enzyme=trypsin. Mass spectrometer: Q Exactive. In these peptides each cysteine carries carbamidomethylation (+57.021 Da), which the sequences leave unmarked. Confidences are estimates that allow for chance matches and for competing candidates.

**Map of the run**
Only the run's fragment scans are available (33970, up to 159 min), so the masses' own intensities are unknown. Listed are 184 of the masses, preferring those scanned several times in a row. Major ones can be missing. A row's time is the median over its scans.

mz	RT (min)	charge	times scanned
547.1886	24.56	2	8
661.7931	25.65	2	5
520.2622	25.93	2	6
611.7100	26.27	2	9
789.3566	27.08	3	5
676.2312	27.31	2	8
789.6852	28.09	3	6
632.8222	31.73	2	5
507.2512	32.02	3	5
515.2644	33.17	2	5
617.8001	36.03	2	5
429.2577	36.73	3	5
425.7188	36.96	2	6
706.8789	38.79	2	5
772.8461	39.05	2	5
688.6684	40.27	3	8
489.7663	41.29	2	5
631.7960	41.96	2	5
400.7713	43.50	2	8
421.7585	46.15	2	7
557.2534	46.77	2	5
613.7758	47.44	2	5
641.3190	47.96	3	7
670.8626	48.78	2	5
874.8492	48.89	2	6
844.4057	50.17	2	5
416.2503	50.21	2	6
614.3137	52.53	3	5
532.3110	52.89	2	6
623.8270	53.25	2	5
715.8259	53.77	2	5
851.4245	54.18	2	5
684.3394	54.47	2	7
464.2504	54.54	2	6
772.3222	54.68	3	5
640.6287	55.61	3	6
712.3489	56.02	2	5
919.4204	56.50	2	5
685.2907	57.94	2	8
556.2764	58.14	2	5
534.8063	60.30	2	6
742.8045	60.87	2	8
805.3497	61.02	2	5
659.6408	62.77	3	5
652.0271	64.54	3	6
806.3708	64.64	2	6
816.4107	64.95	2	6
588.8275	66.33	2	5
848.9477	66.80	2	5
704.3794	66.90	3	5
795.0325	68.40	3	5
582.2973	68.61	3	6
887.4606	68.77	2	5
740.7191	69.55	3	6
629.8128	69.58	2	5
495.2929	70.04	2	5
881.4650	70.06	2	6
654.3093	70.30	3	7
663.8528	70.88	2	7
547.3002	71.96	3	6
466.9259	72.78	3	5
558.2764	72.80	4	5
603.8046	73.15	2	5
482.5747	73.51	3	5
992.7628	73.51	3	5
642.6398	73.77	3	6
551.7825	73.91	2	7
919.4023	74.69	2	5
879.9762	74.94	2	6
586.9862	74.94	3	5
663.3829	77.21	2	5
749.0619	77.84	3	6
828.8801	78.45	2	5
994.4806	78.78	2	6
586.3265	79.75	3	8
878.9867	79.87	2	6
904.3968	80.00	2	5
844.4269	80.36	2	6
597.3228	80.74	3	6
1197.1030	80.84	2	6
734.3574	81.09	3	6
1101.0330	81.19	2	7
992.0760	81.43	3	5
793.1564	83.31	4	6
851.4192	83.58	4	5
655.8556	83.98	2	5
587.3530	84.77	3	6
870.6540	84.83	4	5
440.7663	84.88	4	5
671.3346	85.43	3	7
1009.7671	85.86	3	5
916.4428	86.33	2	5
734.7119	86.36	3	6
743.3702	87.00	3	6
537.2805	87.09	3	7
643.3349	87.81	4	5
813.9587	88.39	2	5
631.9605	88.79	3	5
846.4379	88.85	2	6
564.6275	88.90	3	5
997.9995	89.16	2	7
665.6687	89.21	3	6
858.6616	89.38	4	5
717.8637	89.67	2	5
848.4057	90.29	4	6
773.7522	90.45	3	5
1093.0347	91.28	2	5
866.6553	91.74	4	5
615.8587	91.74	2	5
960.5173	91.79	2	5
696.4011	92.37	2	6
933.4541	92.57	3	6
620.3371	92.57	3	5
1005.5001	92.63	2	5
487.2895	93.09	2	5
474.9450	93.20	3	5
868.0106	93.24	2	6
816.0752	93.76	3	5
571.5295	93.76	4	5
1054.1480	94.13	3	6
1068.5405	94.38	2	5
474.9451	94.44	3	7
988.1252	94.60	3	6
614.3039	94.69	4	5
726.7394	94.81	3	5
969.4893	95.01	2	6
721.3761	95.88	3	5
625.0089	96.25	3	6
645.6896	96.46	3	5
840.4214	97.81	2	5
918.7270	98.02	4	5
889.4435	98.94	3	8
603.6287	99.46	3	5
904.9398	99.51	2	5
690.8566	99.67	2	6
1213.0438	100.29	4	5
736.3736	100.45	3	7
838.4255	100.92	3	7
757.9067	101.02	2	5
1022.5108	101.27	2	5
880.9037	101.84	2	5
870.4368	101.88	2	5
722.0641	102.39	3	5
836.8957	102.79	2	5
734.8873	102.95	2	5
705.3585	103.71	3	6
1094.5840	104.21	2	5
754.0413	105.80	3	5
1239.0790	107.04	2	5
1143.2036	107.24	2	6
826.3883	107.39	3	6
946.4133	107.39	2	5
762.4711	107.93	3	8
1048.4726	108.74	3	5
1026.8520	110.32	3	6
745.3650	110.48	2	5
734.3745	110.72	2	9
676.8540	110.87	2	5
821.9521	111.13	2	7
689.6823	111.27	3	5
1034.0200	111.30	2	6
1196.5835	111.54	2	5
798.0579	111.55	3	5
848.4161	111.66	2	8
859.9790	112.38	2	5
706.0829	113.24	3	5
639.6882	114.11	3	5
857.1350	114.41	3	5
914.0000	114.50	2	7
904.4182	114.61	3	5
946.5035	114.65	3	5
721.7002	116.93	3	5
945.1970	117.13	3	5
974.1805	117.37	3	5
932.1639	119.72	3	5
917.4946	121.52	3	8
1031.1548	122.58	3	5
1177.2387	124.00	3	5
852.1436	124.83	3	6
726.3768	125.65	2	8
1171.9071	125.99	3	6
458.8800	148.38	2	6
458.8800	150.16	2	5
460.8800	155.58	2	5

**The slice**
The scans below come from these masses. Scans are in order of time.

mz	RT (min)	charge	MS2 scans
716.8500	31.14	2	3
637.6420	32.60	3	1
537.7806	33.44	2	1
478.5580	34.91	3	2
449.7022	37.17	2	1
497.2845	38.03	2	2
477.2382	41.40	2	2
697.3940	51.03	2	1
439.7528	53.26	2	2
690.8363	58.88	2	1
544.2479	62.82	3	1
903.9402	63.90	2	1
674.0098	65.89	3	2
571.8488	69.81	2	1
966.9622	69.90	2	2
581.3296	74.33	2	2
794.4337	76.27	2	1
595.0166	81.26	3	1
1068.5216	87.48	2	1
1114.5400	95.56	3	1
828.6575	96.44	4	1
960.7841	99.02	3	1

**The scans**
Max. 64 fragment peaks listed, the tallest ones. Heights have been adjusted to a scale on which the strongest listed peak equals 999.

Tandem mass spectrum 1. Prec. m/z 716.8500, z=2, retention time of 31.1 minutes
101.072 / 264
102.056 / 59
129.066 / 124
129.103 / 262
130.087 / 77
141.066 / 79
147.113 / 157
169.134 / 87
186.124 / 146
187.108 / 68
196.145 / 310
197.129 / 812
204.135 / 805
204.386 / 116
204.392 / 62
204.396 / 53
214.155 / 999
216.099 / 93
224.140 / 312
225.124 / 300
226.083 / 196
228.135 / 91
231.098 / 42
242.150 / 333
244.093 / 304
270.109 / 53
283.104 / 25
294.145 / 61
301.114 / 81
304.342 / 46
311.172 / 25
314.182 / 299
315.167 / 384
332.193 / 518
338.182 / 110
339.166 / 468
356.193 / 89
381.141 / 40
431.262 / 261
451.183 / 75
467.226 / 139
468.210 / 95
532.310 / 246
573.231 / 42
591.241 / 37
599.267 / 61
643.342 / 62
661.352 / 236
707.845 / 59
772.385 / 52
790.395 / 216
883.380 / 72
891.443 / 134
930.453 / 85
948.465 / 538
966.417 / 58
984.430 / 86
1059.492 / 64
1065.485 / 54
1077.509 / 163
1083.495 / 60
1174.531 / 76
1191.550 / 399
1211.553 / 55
Peak assignments: y1 +K = 147.113, y2 +G = 204.135, y3 +Q = 332.193, y4 +V = 431.262, y5 +T = 532.310, y6 +E = 661.352, y7 +E = 790.395, y8 +T = 891.443, y9 +G = 948.465, y10 +E = 1077.509, y11 +N = 1191.550, b2 +QL = 242.150, b3 +N = 356.193, y1-H2O = 129.103, y1-NH3 = 130.087, y2-H2O = 186.124, y2-NH3 = 187.108, y3-H2O = 314.182, y3-NH3 = 315.167, y6-H2O = 643.342, y7-H2O = 772.385, y9-H2O = 930.453, y10-H2O = 1059.492, y11-NH3 = 1174.531, b2-H2O = 224.140, b2-NH3 = 225.124, b3-H2O = 338.182, b3-NH3 = 339.166, b4-H2O = 467.226, b4-NH3 = 468.210, b8-H2O = 883.380, b9-H2O = 984.430, b10-H2O = 1083.495, b11-H2O = 1211.553, a1 = 101.072, a2 = 214.155, precursor-H2O++ = 707.845, int NE-CO = 216.099, int NE-H2O = 226.083, int LN = 228.135, int TE = 231.098, int NE = 244.093, int NEG-H2O = 283.104, int NEG = 301.114, imm. E = 102.056
Best candidate: QLNEGTEETVQGK
Match confidence: firm, 99%

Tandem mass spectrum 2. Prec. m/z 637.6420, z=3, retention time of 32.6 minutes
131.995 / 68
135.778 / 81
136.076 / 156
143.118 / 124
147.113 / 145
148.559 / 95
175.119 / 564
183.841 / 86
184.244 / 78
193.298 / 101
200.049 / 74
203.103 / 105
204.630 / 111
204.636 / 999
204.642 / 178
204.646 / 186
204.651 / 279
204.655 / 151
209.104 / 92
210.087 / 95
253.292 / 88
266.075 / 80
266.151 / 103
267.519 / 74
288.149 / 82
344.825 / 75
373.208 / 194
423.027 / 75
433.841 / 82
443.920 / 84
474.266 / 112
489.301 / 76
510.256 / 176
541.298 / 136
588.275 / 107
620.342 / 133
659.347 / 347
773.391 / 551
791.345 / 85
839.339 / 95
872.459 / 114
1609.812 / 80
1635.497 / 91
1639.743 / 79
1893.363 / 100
Peak assignments: y1 +R = 175.119, y4 +AID = 474.266, y6 +GQ = 659.347, y7 +N = 773.391, y8 +V = 872.459, b2 +AH = 209.104, imm. Y = 136.076
Best candidate: AHTHYTQEAVNGQAIDR
Match confidence: good, 90%

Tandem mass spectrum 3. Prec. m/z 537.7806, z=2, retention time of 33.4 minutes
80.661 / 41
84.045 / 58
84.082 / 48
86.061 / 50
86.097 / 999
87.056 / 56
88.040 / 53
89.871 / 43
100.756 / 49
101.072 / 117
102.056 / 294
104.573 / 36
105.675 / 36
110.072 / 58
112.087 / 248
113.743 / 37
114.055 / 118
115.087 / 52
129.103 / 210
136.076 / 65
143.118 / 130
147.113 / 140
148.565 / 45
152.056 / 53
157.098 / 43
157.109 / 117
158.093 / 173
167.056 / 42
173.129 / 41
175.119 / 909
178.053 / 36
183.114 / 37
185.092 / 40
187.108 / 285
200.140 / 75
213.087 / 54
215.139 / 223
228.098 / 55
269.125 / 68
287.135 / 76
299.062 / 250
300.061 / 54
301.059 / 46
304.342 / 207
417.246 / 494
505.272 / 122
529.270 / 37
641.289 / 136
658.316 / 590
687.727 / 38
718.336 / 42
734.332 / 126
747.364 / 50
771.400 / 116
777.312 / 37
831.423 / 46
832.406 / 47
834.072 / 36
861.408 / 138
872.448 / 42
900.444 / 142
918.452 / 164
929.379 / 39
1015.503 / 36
Peak assignments: y1 +R = 175.119, y3 +IE = 417.246, y6 +EGD = 718.336, y7 +L = 831.423, y8 +S = 918.452, b6 = 658.316, b7 +I = 771.400, b8 +E = 900.444, y1-H2O = 157.109, y1-NH3 = 158.093, y2-NH3 = 287.135, b6-NH3 = 641.289, a8 = 872.448, precursor-NH3++ = 529.270, imm. E-H2O = 84.045, imm. L/I = 86.097, imm. D = 88.040, imm. E = 102.056, imm. R-NH3 = 112.087
Best candidate: RSLEGDIER
Match confidence: firm, 99%

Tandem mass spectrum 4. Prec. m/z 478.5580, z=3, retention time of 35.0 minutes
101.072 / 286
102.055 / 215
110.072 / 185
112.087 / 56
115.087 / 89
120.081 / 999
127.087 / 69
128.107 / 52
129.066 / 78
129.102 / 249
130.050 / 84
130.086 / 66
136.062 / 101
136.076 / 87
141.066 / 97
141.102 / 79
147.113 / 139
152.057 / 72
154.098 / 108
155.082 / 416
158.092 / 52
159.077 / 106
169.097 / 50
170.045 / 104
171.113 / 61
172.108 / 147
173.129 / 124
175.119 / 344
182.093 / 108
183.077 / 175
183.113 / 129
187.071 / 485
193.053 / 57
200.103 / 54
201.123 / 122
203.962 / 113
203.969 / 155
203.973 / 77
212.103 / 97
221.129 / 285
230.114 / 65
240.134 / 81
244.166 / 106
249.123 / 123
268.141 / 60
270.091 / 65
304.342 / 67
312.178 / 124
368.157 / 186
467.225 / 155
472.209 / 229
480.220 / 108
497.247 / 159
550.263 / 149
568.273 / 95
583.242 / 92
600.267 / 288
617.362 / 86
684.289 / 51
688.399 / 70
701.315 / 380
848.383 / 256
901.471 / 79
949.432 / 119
Peak assignments: y1 +R = 175.119, y2 +H = 312.178, y3 +C = 472.209, y4 +Q = 600.267, y5 +T = 701.315, y6 +F = 848.383, y7 +T = 949.432, b2 +QA = 200.103, y1-NH3 = 158.092, y4-NH3 = 583.242, y5-NH3 = 684.289, b2-H2O = 182.093, b2-NH3 = 183.077, b4-H2O = 368.157, b5-H2O = 467.225, b6-H2O = 568.273, a1 = 101.072, a2 = 172.108, int AG = 129.066, int GE-CO = 159.077, int VT-CO = 173.129, int VT-H2O = 183.113, int GE = 187.071, int VT = 201.123, int TQ-H2O = 212.103, int TF-CO = 221.129, int TQ = 230.114, int TF = 249.123, imm. E = 102.055, imm. H = 110.072, imm. R-NH3 = 112.087, imm. F = 120.081
Best candidate: QAGEVTFTQCHR
Match confidence: firm, 99%

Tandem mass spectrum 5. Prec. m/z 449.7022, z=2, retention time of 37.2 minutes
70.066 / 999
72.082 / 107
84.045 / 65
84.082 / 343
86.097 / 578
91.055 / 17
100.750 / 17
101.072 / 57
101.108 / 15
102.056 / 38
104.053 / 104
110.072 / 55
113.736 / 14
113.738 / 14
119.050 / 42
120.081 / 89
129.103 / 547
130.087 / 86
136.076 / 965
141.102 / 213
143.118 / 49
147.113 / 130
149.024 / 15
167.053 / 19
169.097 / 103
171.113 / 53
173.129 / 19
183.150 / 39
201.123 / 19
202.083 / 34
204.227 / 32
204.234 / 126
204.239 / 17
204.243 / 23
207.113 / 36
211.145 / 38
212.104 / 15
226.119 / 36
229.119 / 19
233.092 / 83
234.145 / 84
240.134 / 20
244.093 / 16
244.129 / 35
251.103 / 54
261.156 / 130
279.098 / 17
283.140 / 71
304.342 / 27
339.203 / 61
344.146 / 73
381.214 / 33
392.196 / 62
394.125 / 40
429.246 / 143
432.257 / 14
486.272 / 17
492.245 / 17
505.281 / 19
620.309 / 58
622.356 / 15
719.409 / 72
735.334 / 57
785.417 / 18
Peak assignments: y1 +K = 147.113, y2 +N = 261.156, y3 +M = 392.196, y4 +L = 505.281, y5 +D = 620.309, y6 +D = 735.334, b2 +YD = 279.098, b3 +D = 394.125, y1-H2O = 129.103, y1-NH3 = 130.087, y2-NH3 = 244.129, a2 = 251.103, int DDL = 344.146, imm. K-NH3 = 84.082, imm. L/I = 86.097, imm. K = 101.108, imm. M = 104.053, imm. Y = 136.076
Best candidate: YDDLMNK
Match confidence: firm, 99%

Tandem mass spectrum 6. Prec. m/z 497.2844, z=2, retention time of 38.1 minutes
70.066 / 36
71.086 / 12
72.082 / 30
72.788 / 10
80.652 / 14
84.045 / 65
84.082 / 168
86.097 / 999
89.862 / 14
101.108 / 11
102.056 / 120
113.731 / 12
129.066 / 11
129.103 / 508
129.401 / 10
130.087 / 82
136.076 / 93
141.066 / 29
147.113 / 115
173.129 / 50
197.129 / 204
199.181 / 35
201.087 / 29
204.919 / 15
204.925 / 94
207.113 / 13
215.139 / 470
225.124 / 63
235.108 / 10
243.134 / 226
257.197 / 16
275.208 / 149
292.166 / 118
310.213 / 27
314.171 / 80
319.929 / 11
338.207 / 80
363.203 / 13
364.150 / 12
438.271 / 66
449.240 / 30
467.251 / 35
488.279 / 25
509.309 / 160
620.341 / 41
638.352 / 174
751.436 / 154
Peak assignments: y1 +K = 147.113, y2 +K = 275.208, y3 +Y = 438.271, y4 +A = 509.309, y5 +E = 638.352, y6 +L = 751.436, b2 +EL = 243.134, y1-H2O = 129.103, y1-NH3 = 130.087, y2-H2O = 257.197, y5-H2O = 620.341, b2-H2O = 225.124, b3-H2O = 338.207, b4-H2O = 467.251, a1 = 102.056, a2 = 215.139, precursor-H2O++ = 488.279, int EA = 201.087, int AY-CO = 207.113, int AY = 235.108, int YK = 292.166, int LEA = 314.171, int AYK = 363.203, int EAY = 364.150, imm. E-H2O = 84.045, imm. K-NH3 = 84.082, imm. L/I = 86.097, imm. K = 101.108, imm. Y = 136.076
Best candidate: ELLEAYKK
Match confidence: firm, 99%

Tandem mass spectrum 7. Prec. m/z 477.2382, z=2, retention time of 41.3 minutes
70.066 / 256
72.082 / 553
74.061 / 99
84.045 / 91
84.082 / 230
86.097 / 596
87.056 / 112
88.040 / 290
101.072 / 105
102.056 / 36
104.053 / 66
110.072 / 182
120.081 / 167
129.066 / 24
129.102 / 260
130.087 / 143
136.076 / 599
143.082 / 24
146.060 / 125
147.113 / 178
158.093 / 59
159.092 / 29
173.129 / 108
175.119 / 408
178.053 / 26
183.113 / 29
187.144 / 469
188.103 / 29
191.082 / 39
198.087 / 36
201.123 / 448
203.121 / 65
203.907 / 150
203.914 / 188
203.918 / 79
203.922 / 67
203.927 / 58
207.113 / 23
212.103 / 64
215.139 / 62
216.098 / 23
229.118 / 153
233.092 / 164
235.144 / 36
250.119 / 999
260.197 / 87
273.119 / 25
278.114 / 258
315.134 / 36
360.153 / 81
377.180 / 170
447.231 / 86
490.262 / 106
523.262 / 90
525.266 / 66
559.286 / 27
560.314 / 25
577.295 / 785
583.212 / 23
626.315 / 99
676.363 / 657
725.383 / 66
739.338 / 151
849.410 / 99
Peak assignments: y1 +R = 175.119, y4 +LSD = 490.262, y6 +VS = 676.363, b2 +NY = 278.114, b3 +V = 377.180, b5 +SL = 577.295, y1-NH3 = 158.093, y2-NH3 = 273.119, b3-NH3 = 360.153, b5-H2O = 559.286, a1 = 87.056, a2 = 250.119, int SL-CO = 173.129, int SL-H2O = 183.113, int SL = 201.123, imm. V = 72.082, imm. L/I = 86.097, imm. D = 88.040, imm. Y = 136.076
Best candidate: NYVSLSDR
Match confidence: firm, 99%

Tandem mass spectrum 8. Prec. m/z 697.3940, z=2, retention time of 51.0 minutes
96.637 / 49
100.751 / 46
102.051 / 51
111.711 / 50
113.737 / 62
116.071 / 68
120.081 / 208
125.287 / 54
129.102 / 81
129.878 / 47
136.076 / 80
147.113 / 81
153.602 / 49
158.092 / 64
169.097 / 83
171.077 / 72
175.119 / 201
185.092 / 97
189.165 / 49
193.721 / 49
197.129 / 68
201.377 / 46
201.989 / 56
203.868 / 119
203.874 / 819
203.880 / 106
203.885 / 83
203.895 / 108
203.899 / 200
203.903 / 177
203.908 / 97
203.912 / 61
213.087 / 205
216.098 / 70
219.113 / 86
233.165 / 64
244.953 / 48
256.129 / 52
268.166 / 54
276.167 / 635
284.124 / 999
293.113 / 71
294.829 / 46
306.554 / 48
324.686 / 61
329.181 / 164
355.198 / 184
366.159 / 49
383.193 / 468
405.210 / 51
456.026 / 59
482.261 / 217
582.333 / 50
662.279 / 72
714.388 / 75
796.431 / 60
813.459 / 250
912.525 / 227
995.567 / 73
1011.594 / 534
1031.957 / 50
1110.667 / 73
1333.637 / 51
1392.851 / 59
Peak assignments: y3 +PVN = 329.181, y6 +QTR = 714.388, y7 +V = 813.459, y8 +V = 912.525, y9 +V = 1011.594, y10 +V = 1110.667, b2 +DP = 213.087, b3 +A = 284.124, b4 +V = 383.193, b5 +V = 482.261, y7-NH3 = 796.431, a2 = 185.092, a3 = 256.129, a4 = 355.198, int PAV = 268.166
Best candidate: DPAVVVVQTRPVN
Match confidence: firm, 99%

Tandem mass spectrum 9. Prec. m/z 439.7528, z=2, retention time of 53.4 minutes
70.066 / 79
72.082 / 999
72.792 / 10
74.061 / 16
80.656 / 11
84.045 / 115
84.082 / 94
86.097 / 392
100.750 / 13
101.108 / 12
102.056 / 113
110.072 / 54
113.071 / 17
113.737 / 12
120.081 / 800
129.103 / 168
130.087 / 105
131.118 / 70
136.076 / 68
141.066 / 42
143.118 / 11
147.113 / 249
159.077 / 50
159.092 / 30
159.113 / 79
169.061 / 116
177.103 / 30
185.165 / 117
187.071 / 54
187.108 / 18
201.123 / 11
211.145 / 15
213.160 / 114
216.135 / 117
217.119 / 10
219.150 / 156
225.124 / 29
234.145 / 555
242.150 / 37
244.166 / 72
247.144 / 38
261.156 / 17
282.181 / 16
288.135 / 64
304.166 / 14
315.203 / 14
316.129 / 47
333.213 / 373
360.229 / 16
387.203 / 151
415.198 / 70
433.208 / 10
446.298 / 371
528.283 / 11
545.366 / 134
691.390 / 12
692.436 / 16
Peak assignments: y1 +K = 147.113, y2 +S = 234.145, y3 +V = 333.213, y4 +I = 446.298, y5 +V = 545.366, y6 +F = 692.436, b2 +EG = 187.071, b4 +FV = 433.208, y1-H2O = 129.103, y1-NH3 = 130.087, y2-H2O = 216.135, y2-NH3 = 217.119, y3-H2O = 315.203, b2-H2O = 169.061, b3-H2O = 316.129, b4-H2O = 415.198, b5-H2O = 528.283, a1 = 102.056, a2 = 159.077, int VS-CO = 159.113, int VI-CO = 185.165, int VS = 187.108, int VI = 213.160, int FV-CO = 219.150, int FV = 247.144, int GFV = 304.166, int FVI = 360.229, imm. V = 72.082, imm. E-H2O = 84.045, imm. K-NH3 = 84.082, imm. L/I = 86.097, imm. K = 101.108, imm. F = 120.081
Best candidate: EGFVIVSK
Match confidence: firm, 99%

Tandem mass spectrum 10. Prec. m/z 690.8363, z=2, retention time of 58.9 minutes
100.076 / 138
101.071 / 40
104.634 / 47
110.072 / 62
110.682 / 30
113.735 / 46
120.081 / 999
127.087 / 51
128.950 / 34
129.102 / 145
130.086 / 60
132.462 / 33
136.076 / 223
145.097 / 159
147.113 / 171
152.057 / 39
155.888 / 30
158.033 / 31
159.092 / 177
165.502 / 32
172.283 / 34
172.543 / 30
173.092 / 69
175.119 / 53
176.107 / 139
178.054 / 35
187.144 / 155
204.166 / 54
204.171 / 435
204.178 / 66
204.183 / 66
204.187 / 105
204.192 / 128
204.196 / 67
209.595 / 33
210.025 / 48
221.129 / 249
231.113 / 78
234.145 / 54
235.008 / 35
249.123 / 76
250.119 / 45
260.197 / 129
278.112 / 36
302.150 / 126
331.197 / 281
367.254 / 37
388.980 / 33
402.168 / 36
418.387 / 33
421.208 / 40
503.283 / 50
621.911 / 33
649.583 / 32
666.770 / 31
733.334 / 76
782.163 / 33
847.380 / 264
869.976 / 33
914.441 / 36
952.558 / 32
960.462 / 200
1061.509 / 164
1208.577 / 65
Peak assignments: y1 +K = 147.113, y2 +L = 260.197, y4 +NE = 503.283, y6 +DD = 733.334, y7 +N = 847.380, y8 +L = 960.462, y9 +T = 1061.509, y10 +F = 1208.577, b2 +AT = 173.092, b4 +FT = 421.208, y1-H2O = 129.102, y1-NH3 = 130.086, b3-H2O = 302.150, a2 = 145.097, int TF-CO = 221.129, int TF-H2O = 231.113, int TF = 249.123, imm. F = 120.081
Best candidate: ATFTLNDDNELK
Match confidence: firm, 99%

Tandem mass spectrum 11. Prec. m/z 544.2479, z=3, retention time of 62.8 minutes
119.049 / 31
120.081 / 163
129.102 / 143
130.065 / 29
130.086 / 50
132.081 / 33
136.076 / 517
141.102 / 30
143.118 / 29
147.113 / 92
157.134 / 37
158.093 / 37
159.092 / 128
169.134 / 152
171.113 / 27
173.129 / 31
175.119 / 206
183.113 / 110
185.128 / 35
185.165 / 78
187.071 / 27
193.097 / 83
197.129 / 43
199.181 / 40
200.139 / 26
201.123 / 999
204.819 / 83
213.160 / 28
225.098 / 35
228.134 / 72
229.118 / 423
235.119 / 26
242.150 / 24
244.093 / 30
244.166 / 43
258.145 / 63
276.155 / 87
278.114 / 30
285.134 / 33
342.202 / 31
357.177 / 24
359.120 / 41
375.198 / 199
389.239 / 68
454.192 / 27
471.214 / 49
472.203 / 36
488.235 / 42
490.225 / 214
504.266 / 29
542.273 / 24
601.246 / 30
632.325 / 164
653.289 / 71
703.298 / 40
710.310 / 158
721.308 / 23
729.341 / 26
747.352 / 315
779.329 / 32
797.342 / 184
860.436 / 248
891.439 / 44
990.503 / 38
Peak assignments: y1 +R = 175.119, y3 +AE = 375.198, y4 +D = 490.225, y5 +Y = 653.289, y6 +G = 710.310, y7 +S = 797.342, b3 +WFH = 471.214, b5 +SY = 721.308, y1-NH3 = 158.093, y7-H2O = 779.329, b5-H2O = 703.298, int ISG = 258.145, imm. F = 120.081, imm. Y = 136.076, imm. W = 159.092
Best candidate: WFHSYISGYDAER
Match confidence: firm, 99%
Likely co-fragmented peptide: DLLDGADLEK [z=2] - y1 = 147.113, b2 = 229.118, y2 = 276.155, b3 = 342.202, y3 = 389.239, y4 = 504.266, y6 = 632.325, y7 = 747.352, y8 = 860.436

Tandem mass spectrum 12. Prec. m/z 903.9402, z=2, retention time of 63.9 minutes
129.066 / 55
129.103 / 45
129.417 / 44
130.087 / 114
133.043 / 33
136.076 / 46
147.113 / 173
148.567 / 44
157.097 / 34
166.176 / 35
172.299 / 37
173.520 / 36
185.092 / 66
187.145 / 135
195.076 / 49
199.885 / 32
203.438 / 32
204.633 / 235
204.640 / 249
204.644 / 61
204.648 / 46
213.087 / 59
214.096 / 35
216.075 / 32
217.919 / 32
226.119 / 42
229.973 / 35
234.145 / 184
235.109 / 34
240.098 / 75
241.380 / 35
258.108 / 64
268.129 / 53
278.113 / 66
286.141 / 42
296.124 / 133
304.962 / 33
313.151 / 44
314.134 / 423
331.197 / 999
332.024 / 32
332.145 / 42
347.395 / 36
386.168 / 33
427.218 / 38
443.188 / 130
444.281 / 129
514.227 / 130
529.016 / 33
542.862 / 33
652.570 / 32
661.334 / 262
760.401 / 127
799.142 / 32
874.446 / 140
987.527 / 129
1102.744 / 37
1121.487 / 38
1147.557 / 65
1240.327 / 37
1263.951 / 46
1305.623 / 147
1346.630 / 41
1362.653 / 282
Peak assignments: y1 +K = 147.113, y2 +S = 234.145, y3 +P = 331.197, y4 +I = 444.281, y6 +GC = 661.334, y7 +V = 760.401, y8 +N = 874.446, y9 +L = 987.527, y10 +C = 1147.557, y12 +GT = 1305.623, y13 +G = 1362.653, b3 +ETT = 332.145, y1-H2O = 129.103, y1-NH3 = 130.087, b2-H2O = 213.087, b3-H2O = 314.134, b4-H2O = 427.218, int VG = 157.097, int PS = 185.092, imm. C(cam) = 133.043
Best candidate: ETTLGGTCLNVGCIPSK
Match confidence: firm, 99%

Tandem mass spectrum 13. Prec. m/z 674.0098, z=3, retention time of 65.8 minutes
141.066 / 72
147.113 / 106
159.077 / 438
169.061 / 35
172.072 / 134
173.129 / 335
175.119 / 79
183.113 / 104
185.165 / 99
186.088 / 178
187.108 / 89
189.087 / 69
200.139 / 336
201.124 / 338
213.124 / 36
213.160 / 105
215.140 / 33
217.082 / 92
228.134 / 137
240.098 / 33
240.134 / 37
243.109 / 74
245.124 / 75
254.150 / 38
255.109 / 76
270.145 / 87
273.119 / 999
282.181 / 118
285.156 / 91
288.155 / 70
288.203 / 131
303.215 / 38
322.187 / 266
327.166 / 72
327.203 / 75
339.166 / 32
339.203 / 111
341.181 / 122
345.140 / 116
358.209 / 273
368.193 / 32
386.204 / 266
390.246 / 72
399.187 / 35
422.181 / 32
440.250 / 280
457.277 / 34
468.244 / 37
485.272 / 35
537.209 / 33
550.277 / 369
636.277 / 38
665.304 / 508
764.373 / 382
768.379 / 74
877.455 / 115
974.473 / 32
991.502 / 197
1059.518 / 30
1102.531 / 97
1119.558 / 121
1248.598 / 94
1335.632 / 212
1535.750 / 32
Peak assignments: y1 +K = 147.113, y2 +R = 303.215, y3 +S = 390.246, y4 +C = 550.277, y5 +D = 665.304, y6 +V = 764.373, y7 +L = 877.455, y8 +N = 991.502, y9 +Q = 1119.558, y10 +E = 1248.598, y11 +S = 1335.632, y13 +SL = 1535.750, y13++ = 768.379, b2 +TG = 159.077, b3 +N = 273.119, b4 +L = 386.204, b5 +V = 485.272, y8-NH3 = 974.473, y9-NH3 = 1102.531, b2-H2O = 141.066, b3-H2O = 255.109, b4-H2O = 368.193, b5-NH3 = 468.244, a3 = 245.124, a4 = 358.209, a5 = 457.277, int GN = 172.072, int SL-CO = 173.129, int SL-H2O = 183.113, int LV-CO = 185.165, int VS = 187.108, int SE-CO = 189.087, int NL-CO = 200.139, int SL = 201.124, int LV = 213.160, int SE = 217.082, int NL = 228.134, int QN = 243.109, int SLS-H2O = 270.145, int GNL = 285.156, int SLS = 288.155, int NLV = 327.203, int SEQ = 345.140
Best candidate: TGNLVSLSEQNLVDCSRK
Match confidence: firm, 99%

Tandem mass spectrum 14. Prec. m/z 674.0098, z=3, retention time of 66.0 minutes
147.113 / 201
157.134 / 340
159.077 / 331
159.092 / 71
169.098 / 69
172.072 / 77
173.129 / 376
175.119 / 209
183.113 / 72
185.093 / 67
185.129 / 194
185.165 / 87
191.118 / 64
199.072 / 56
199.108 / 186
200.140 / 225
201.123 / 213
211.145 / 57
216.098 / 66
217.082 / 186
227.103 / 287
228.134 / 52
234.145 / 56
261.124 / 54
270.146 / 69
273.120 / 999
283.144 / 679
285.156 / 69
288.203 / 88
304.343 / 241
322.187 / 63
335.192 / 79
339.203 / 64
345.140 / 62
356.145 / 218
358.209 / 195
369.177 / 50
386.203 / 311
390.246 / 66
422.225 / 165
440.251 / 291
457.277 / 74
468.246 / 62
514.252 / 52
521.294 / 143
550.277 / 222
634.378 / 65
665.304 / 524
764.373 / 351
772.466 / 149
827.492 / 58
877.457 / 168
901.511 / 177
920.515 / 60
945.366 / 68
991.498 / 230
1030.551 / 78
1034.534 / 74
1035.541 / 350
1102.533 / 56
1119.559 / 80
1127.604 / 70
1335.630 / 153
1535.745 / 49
Same precursor as scan 13 and at about the same time. Recurring here: scan 13's y4, y5, y6, y7, y8, y9, y11 and y13.
Peak assignments: y1 +K = 147.113, y3 +SR = 390.246, y4 +C = 550.277, y5 +D = 665.304, y6 +V = 764.373, y7 +L = 877.457, y8 +N = 991.498, y9 +Q = 1119.559, y11 +SE = 1335.630, y13 +SL = 1535.745, b2 +TG = 159.077, b3 +N = 273.120, b4 +L = 386.203, y9-NH3 = 1102.533, b4-NH3 = 369.177, b5-NH3 = 468.246, a4 = 358.209, int GNL = 285.156, int SEQ = 345.140
Best candidate: TGNLVSLSEQNLVDCSRK
Match confidence: firm, 99%

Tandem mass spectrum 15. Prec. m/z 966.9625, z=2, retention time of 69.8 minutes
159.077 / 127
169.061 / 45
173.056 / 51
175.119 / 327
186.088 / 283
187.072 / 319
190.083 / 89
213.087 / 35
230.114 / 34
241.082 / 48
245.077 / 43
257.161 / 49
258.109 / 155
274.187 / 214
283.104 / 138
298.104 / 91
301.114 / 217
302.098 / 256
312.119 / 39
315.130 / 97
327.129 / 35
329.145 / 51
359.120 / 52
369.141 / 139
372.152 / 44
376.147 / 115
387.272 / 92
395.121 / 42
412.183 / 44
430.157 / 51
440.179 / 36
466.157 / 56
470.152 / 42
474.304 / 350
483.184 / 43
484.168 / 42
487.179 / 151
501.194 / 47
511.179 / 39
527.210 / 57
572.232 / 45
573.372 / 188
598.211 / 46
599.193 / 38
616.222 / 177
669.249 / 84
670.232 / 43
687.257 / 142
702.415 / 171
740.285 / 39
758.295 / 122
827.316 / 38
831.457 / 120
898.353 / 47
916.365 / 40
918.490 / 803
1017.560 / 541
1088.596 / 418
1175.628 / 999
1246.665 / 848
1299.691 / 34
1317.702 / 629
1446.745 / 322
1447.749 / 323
Peak assignments: no ion series assigned
Best candidate: none found

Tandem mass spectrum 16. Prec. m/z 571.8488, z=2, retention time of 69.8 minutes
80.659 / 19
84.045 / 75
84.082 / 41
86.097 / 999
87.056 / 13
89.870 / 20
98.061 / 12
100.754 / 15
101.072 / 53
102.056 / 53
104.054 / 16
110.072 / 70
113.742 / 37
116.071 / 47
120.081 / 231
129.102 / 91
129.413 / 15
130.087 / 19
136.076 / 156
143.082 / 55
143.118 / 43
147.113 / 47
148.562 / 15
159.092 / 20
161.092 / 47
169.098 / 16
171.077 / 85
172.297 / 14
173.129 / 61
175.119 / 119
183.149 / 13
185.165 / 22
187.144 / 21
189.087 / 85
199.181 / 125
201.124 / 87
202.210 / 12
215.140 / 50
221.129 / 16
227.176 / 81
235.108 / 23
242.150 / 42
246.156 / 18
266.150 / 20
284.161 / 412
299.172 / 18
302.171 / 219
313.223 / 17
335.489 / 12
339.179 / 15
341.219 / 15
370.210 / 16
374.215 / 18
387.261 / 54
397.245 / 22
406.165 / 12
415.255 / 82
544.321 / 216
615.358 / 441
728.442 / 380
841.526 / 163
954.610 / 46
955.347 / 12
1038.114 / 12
Peak assignments: y1 +R = 175.119, y2 +A = 246.156, y3 +Q = 374.215, y5 +GL = 544.321, y6 +A = 615.358, y7 +I = 728.442, y8 +L = 841.526, y9 +L = 954.610, b2 +ST = 189.087, b3 +L = 302.171, b4 +L = 415.255, b2-H2O = 171.077, b3-H2O = 284.161, b4-H2O = 397.245, a2 = 161.092, a4 = 387.261, int TL-CO = 187.144, int LL-CO = 199.181, int TL = 215.140, int LL = 227.176, int LQ = 242.150, int GLQ = 299.172, int AGLQ = 370.210, imm. Q-NH3 = 84.045, imm. L/I = 86.097, imm. Q = 101.072
Best candidate: STLLIAGLQAR
Match confidence: firm, 99%

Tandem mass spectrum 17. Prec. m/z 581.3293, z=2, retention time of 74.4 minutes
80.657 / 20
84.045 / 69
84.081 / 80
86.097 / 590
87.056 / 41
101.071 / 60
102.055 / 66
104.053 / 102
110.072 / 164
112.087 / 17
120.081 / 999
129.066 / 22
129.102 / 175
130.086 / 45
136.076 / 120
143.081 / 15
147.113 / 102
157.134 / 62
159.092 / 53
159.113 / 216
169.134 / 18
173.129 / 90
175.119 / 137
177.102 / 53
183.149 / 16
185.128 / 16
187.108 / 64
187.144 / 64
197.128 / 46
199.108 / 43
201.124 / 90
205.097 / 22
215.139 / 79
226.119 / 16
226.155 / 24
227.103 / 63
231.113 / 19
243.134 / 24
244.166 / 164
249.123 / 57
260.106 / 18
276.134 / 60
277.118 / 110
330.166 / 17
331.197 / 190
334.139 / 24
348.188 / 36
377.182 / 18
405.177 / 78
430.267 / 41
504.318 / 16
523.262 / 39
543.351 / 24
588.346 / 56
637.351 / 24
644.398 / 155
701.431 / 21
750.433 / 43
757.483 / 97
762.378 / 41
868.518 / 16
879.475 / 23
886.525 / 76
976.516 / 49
Peak assignments: y1 +K = 147.113, y2 +P = 244.166, y3 +S = 331.197, y4 +V = 430.267, y5 +L = 543.351, y6 +T = 644.398, y7 +I = 757.483, y8 +E = 886.525, b2 +AG = 129.066, b3 +F = 276.134, b4 +E = 405.177, y1-H2O = 129.102, y1-NH3 = 130.086, y2-H2O = 226.155, y8-H2O = 868.518, a2 = 101.071, a4 = 377.182, int VS-CO = 159.113, int GF-CO = 177.102, int VS = 187.108, int IT-CO = 187.144, int IT-H2O = 197.128, int GF = 205.097, int IT = 215.139, int EI = 243.134, int FE-CO = 249.123, int FE = 277.118, int GFE = 334.139, imm. E-H2O = 84.045, imm. K-NH3 = 84.081, imm. L/I = 86.097, imm. E = 102.055, imm. F = 120.081
Best candidate: AGFEITLVSPK
Match confidence: firm, 99%

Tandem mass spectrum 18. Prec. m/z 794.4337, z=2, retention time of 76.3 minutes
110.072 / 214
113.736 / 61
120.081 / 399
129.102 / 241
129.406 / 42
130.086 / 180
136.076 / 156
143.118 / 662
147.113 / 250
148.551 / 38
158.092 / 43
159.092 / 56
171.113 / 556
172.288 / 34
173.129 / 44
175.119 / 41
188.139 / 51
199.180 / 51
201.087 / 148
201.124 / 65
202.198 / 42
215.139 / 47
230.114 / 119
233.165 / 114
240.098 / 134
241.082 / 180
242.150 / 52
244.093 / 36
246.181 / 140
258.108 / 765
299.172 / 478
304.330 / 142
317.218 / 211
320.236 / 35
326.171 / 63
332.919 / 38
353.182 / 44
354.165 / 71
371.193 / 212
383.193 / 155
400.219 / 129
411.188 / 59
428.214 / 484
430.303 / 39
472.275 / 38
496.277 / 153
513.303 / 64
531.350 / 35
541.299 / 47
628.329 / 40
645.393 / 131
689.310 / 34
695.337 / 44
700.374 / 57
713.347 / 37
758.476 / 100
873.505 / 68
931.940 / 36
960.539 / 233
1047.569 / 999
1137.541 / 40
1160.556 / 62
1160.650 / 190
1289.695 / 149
Peak assignments: y1 +K = 147.113, y2 +V = 246.181, y3 +A = 317.218, y4 +L = 430.303, y5 +T = 531.350, y6 +N = 645.393, y7 +I = 758.476, y8 +D = 873.505, y9 +S = 960.539, y10 +S = 1047.569, y11 +I = 1160.650, y12 +E = 1289.695, b2 +GL = 171.113, b3 +Q = 299.172, b4 +E = 428.214, b5 +I = 541.299, b6 +S = 628.329, y1-H2O = 129.102, y1-NH3 = 130.086, y13-H2O++ = 700.374, b4-NH3 = 411.188, a2 = 143.118, a4 = 400.219, a5 = 513.303, int IS-CO = 173.129, int IS = 201.124, int TL = 215.139, int QE-CO = 230.114, int QE-H2O = 240.098, int LQ = 242.150, int QE = 258.108, int LQE-H2O = 353.182, int LQE = 371.193
Best candidate: GLQEISSDINTLAVK
Match confidence: firm, 99%

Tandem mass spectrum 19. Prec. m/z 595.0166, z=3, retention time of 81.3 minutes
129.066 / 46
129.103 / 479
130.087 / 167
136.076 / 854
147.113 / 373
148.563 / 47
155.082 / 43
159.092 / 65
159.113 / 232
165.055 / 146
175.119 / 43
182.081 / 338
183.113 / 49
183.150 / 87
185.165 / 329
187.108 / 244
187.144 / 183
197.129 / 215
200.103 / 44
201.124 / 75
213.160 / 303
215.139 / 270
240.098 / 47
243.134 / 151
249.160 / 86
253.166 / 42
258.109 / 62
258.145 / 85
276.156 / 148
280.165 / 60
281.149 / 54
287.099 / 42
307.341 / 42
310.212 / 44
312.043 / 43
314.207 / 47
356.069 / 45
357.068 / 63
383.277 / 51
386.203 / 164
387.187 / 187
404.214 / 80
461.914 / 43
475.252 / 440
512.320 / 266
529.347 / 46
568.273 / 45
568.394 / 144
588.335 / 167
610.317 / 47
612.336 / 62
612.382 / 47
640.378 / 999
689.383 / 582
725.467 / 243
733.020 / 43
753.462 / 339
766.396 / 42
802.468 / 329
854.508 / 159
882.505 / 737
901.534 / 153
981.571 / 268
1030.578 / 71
Peak assignments: y1 +K = 147.113, y2 +E = 276.156, y3 +Q = 404.214, y4 +A = 475.252, y5 +L = 588.335, y6 +T = 689.383, y7 +L = 802.468, y8 +V = 901.534, y9 +E = 1030.578, b3 +RLL = 383.277, b4 +E = 512.320, b5 +Q = 640.378, b6 +I = 753.462, b7 +E = 882.505, b8 +V = 981.571, y1-H2O = 129.103, y1-NH3 = 130.087, y2-H2O = 258.145, y3-H2O = 386.203, y3-NH3 = 387.187, b2-NH3 = 253.166, a5 = 612.382, a6 = 725.467, a7 = 854.508, int VL-CO = 185.165, int LT-CO = 187.144, int LT-H2O = 197.129, int AQ = 200.103, int VL = 213.160, int LT = 215.139, int EQ-H2O = 240.098, int LE = 243.134, int EQ = 258.109, int VLT = 314.207
Best candidate: RLLEQIEVLTLAQEK
Match confidence: firm, 99%

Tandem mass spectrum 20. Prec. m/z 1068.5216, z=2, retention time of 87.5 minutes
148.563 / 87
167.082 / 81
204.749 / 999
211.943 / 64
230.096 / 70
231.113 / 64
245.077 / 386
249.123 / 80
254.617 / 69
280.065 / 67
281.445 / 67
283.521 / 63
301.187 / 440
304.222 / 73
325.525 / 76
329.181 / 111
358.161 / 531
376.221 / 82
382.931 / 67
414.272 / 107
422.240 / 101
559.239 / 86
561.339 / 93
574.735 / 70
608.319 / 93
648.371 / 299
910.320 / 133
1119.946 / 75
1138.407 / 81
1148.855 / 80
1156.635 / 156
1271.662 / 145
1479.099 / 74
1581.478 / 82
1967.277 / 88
Peak assignments: y3 +GPK = 301.187, y4 +I = 414.272, y5 +F = 561.339, y6 +S = 648.371, y11 = 1156.635, y12 +D = 1271.662, b2 +DE = 245.077, b3 +L = 358.161, int FT-H2O = 231.113, int FT = 249.123, int PPQV = 422.240
Best candidate: DELFTMQDSPPQVSFIGPK
Match confidence: good, 90%

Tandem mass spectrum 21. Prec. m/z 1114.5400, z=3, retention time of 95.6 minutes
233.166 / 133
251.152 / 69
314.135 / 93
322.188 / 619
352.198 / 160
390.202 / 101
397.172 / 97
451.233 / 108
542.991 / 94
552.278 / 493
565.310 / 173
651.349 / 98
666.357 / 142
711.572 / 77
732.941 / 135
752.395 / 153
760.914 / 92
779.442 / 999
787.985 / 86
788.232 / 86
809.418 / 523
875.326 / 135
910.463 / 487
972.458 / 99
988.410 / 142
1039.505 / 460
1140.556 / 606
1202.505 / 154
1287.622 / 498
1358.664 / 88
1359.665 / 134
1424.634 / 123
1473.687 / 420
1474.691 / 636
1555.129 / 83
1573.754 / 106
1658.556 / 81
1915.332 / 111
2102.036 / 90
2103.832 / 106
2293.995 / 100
Peak assignments: no ion series assigned
Best candidate: none found

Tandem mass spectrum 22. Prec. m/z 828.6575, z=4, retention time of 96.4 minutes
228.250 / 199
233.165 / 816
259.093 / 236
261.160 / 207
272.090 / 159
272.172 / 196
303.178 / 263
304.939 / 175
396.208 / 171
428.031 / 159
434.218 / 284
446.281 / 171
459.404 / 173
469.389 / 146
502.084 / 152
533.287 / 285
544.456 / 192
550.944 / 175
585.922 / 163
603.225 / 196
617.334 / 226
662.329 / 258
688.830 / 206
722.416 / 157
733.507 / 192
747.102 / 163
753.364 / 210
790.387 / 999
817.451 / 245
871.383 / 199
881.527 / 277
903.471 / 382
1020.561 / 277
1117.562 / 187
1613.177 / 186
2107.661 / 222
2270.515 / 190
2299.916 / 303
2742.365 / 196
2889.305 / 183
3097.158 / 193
Peak assignments: y2 +QR = 303.178, y3 +M = 434.218, y4 +V = 533.287, y5 +E = 662.329, y6 +Q = 790.387, y7 +I = 903.471, y9 +DV = 1117.562, b2 +IF = 261.160, a2 = 233.165
Best candidate: IFPSDSSQPQ[Deamidated]APGKHDQPLYDVIQEVMQR
Match confidence: speculative, 25%
Next best: IFPSDSSQPQAPGKHDQ[Deamidated]PLYDVIQEVMQR, speculative, 25%; IFPSDSSQ[Deamidated]PQAPGKHDQPLYDVIQEVMQR, speculative, 25%; IFPSDSSQPQAPGKHDQPLYDVIQEVMQR isolated at M+1, speculative, 15%

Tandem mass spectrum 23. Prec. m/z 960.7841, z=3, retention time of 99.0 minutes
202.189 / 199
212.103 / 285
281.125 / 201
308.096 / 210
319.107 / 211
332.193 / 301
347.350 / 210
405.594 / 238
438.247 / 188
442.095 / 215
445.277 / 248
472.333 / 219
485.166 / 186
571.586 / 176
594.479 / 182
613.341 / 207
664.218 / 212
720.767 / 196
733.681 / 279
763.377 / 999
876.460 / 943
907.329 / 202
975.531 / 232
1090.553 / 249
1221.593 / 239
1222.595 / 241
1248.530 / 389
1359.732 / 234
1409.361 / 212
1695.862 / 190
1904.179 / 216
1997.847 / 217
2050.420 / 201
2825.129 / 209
Peak assignments: y3 +GQK = 332.193, y4 +L = 445.277, y7 +SCA = 763.377, y8 +L = 876.460, y9 +V = 975.531, y10 +D = 1090.553, y11 +M = 1221.593, b11 = 1248.530, int SCA = 319.107, y11 13C = 1222.595
Best candidate: MSNYHIATTDNPNSLMDVLSCALGQK
Match confidence: good, 90%

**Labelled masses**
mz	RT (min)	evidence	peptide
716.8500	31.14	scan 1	QLNEGTEETVQGK
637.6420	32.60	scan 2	AHTHYTQEAVNGQAIDR
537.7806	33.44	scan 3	RSLEGDIER
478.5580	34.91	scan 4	QAGEVTFTQCHR
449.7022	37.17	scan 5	YDDLMNK
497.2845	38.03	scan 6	ELLEAYKK
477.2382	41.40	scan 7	NYVSLSDR
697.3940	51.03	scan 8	DPAVVVVQTRPVN
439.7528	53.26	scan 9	EGFVIVSK
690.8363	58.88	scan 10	ATFTLNDDNELK
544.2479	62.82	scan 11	WFHSYISGYDAER
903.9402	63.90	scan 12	ETTLGGTCLNVGCIPSK
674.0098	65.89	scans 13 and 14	TGNLVSLSEQNLVDCSRK
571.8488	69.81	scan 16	STLLIAGLQAR
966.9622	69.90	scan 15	unknown
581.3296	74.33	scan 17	AGFEITLVSPK
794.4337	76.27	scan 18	GLQEISSDINTLAVK
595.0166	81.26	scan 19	RLLEQIEVLTLAQEK
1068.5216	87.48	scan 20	DELFTMQDSPPQVSFIGPK
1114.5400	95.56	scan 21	unknown
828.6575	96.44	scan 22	IFPSDSSQPQ[Deamidated]APGKHDQPLYDVIQEVMQR (uncertain)
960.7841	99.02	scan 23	MSNYHIATTDNPNSLMDVLSCALGQK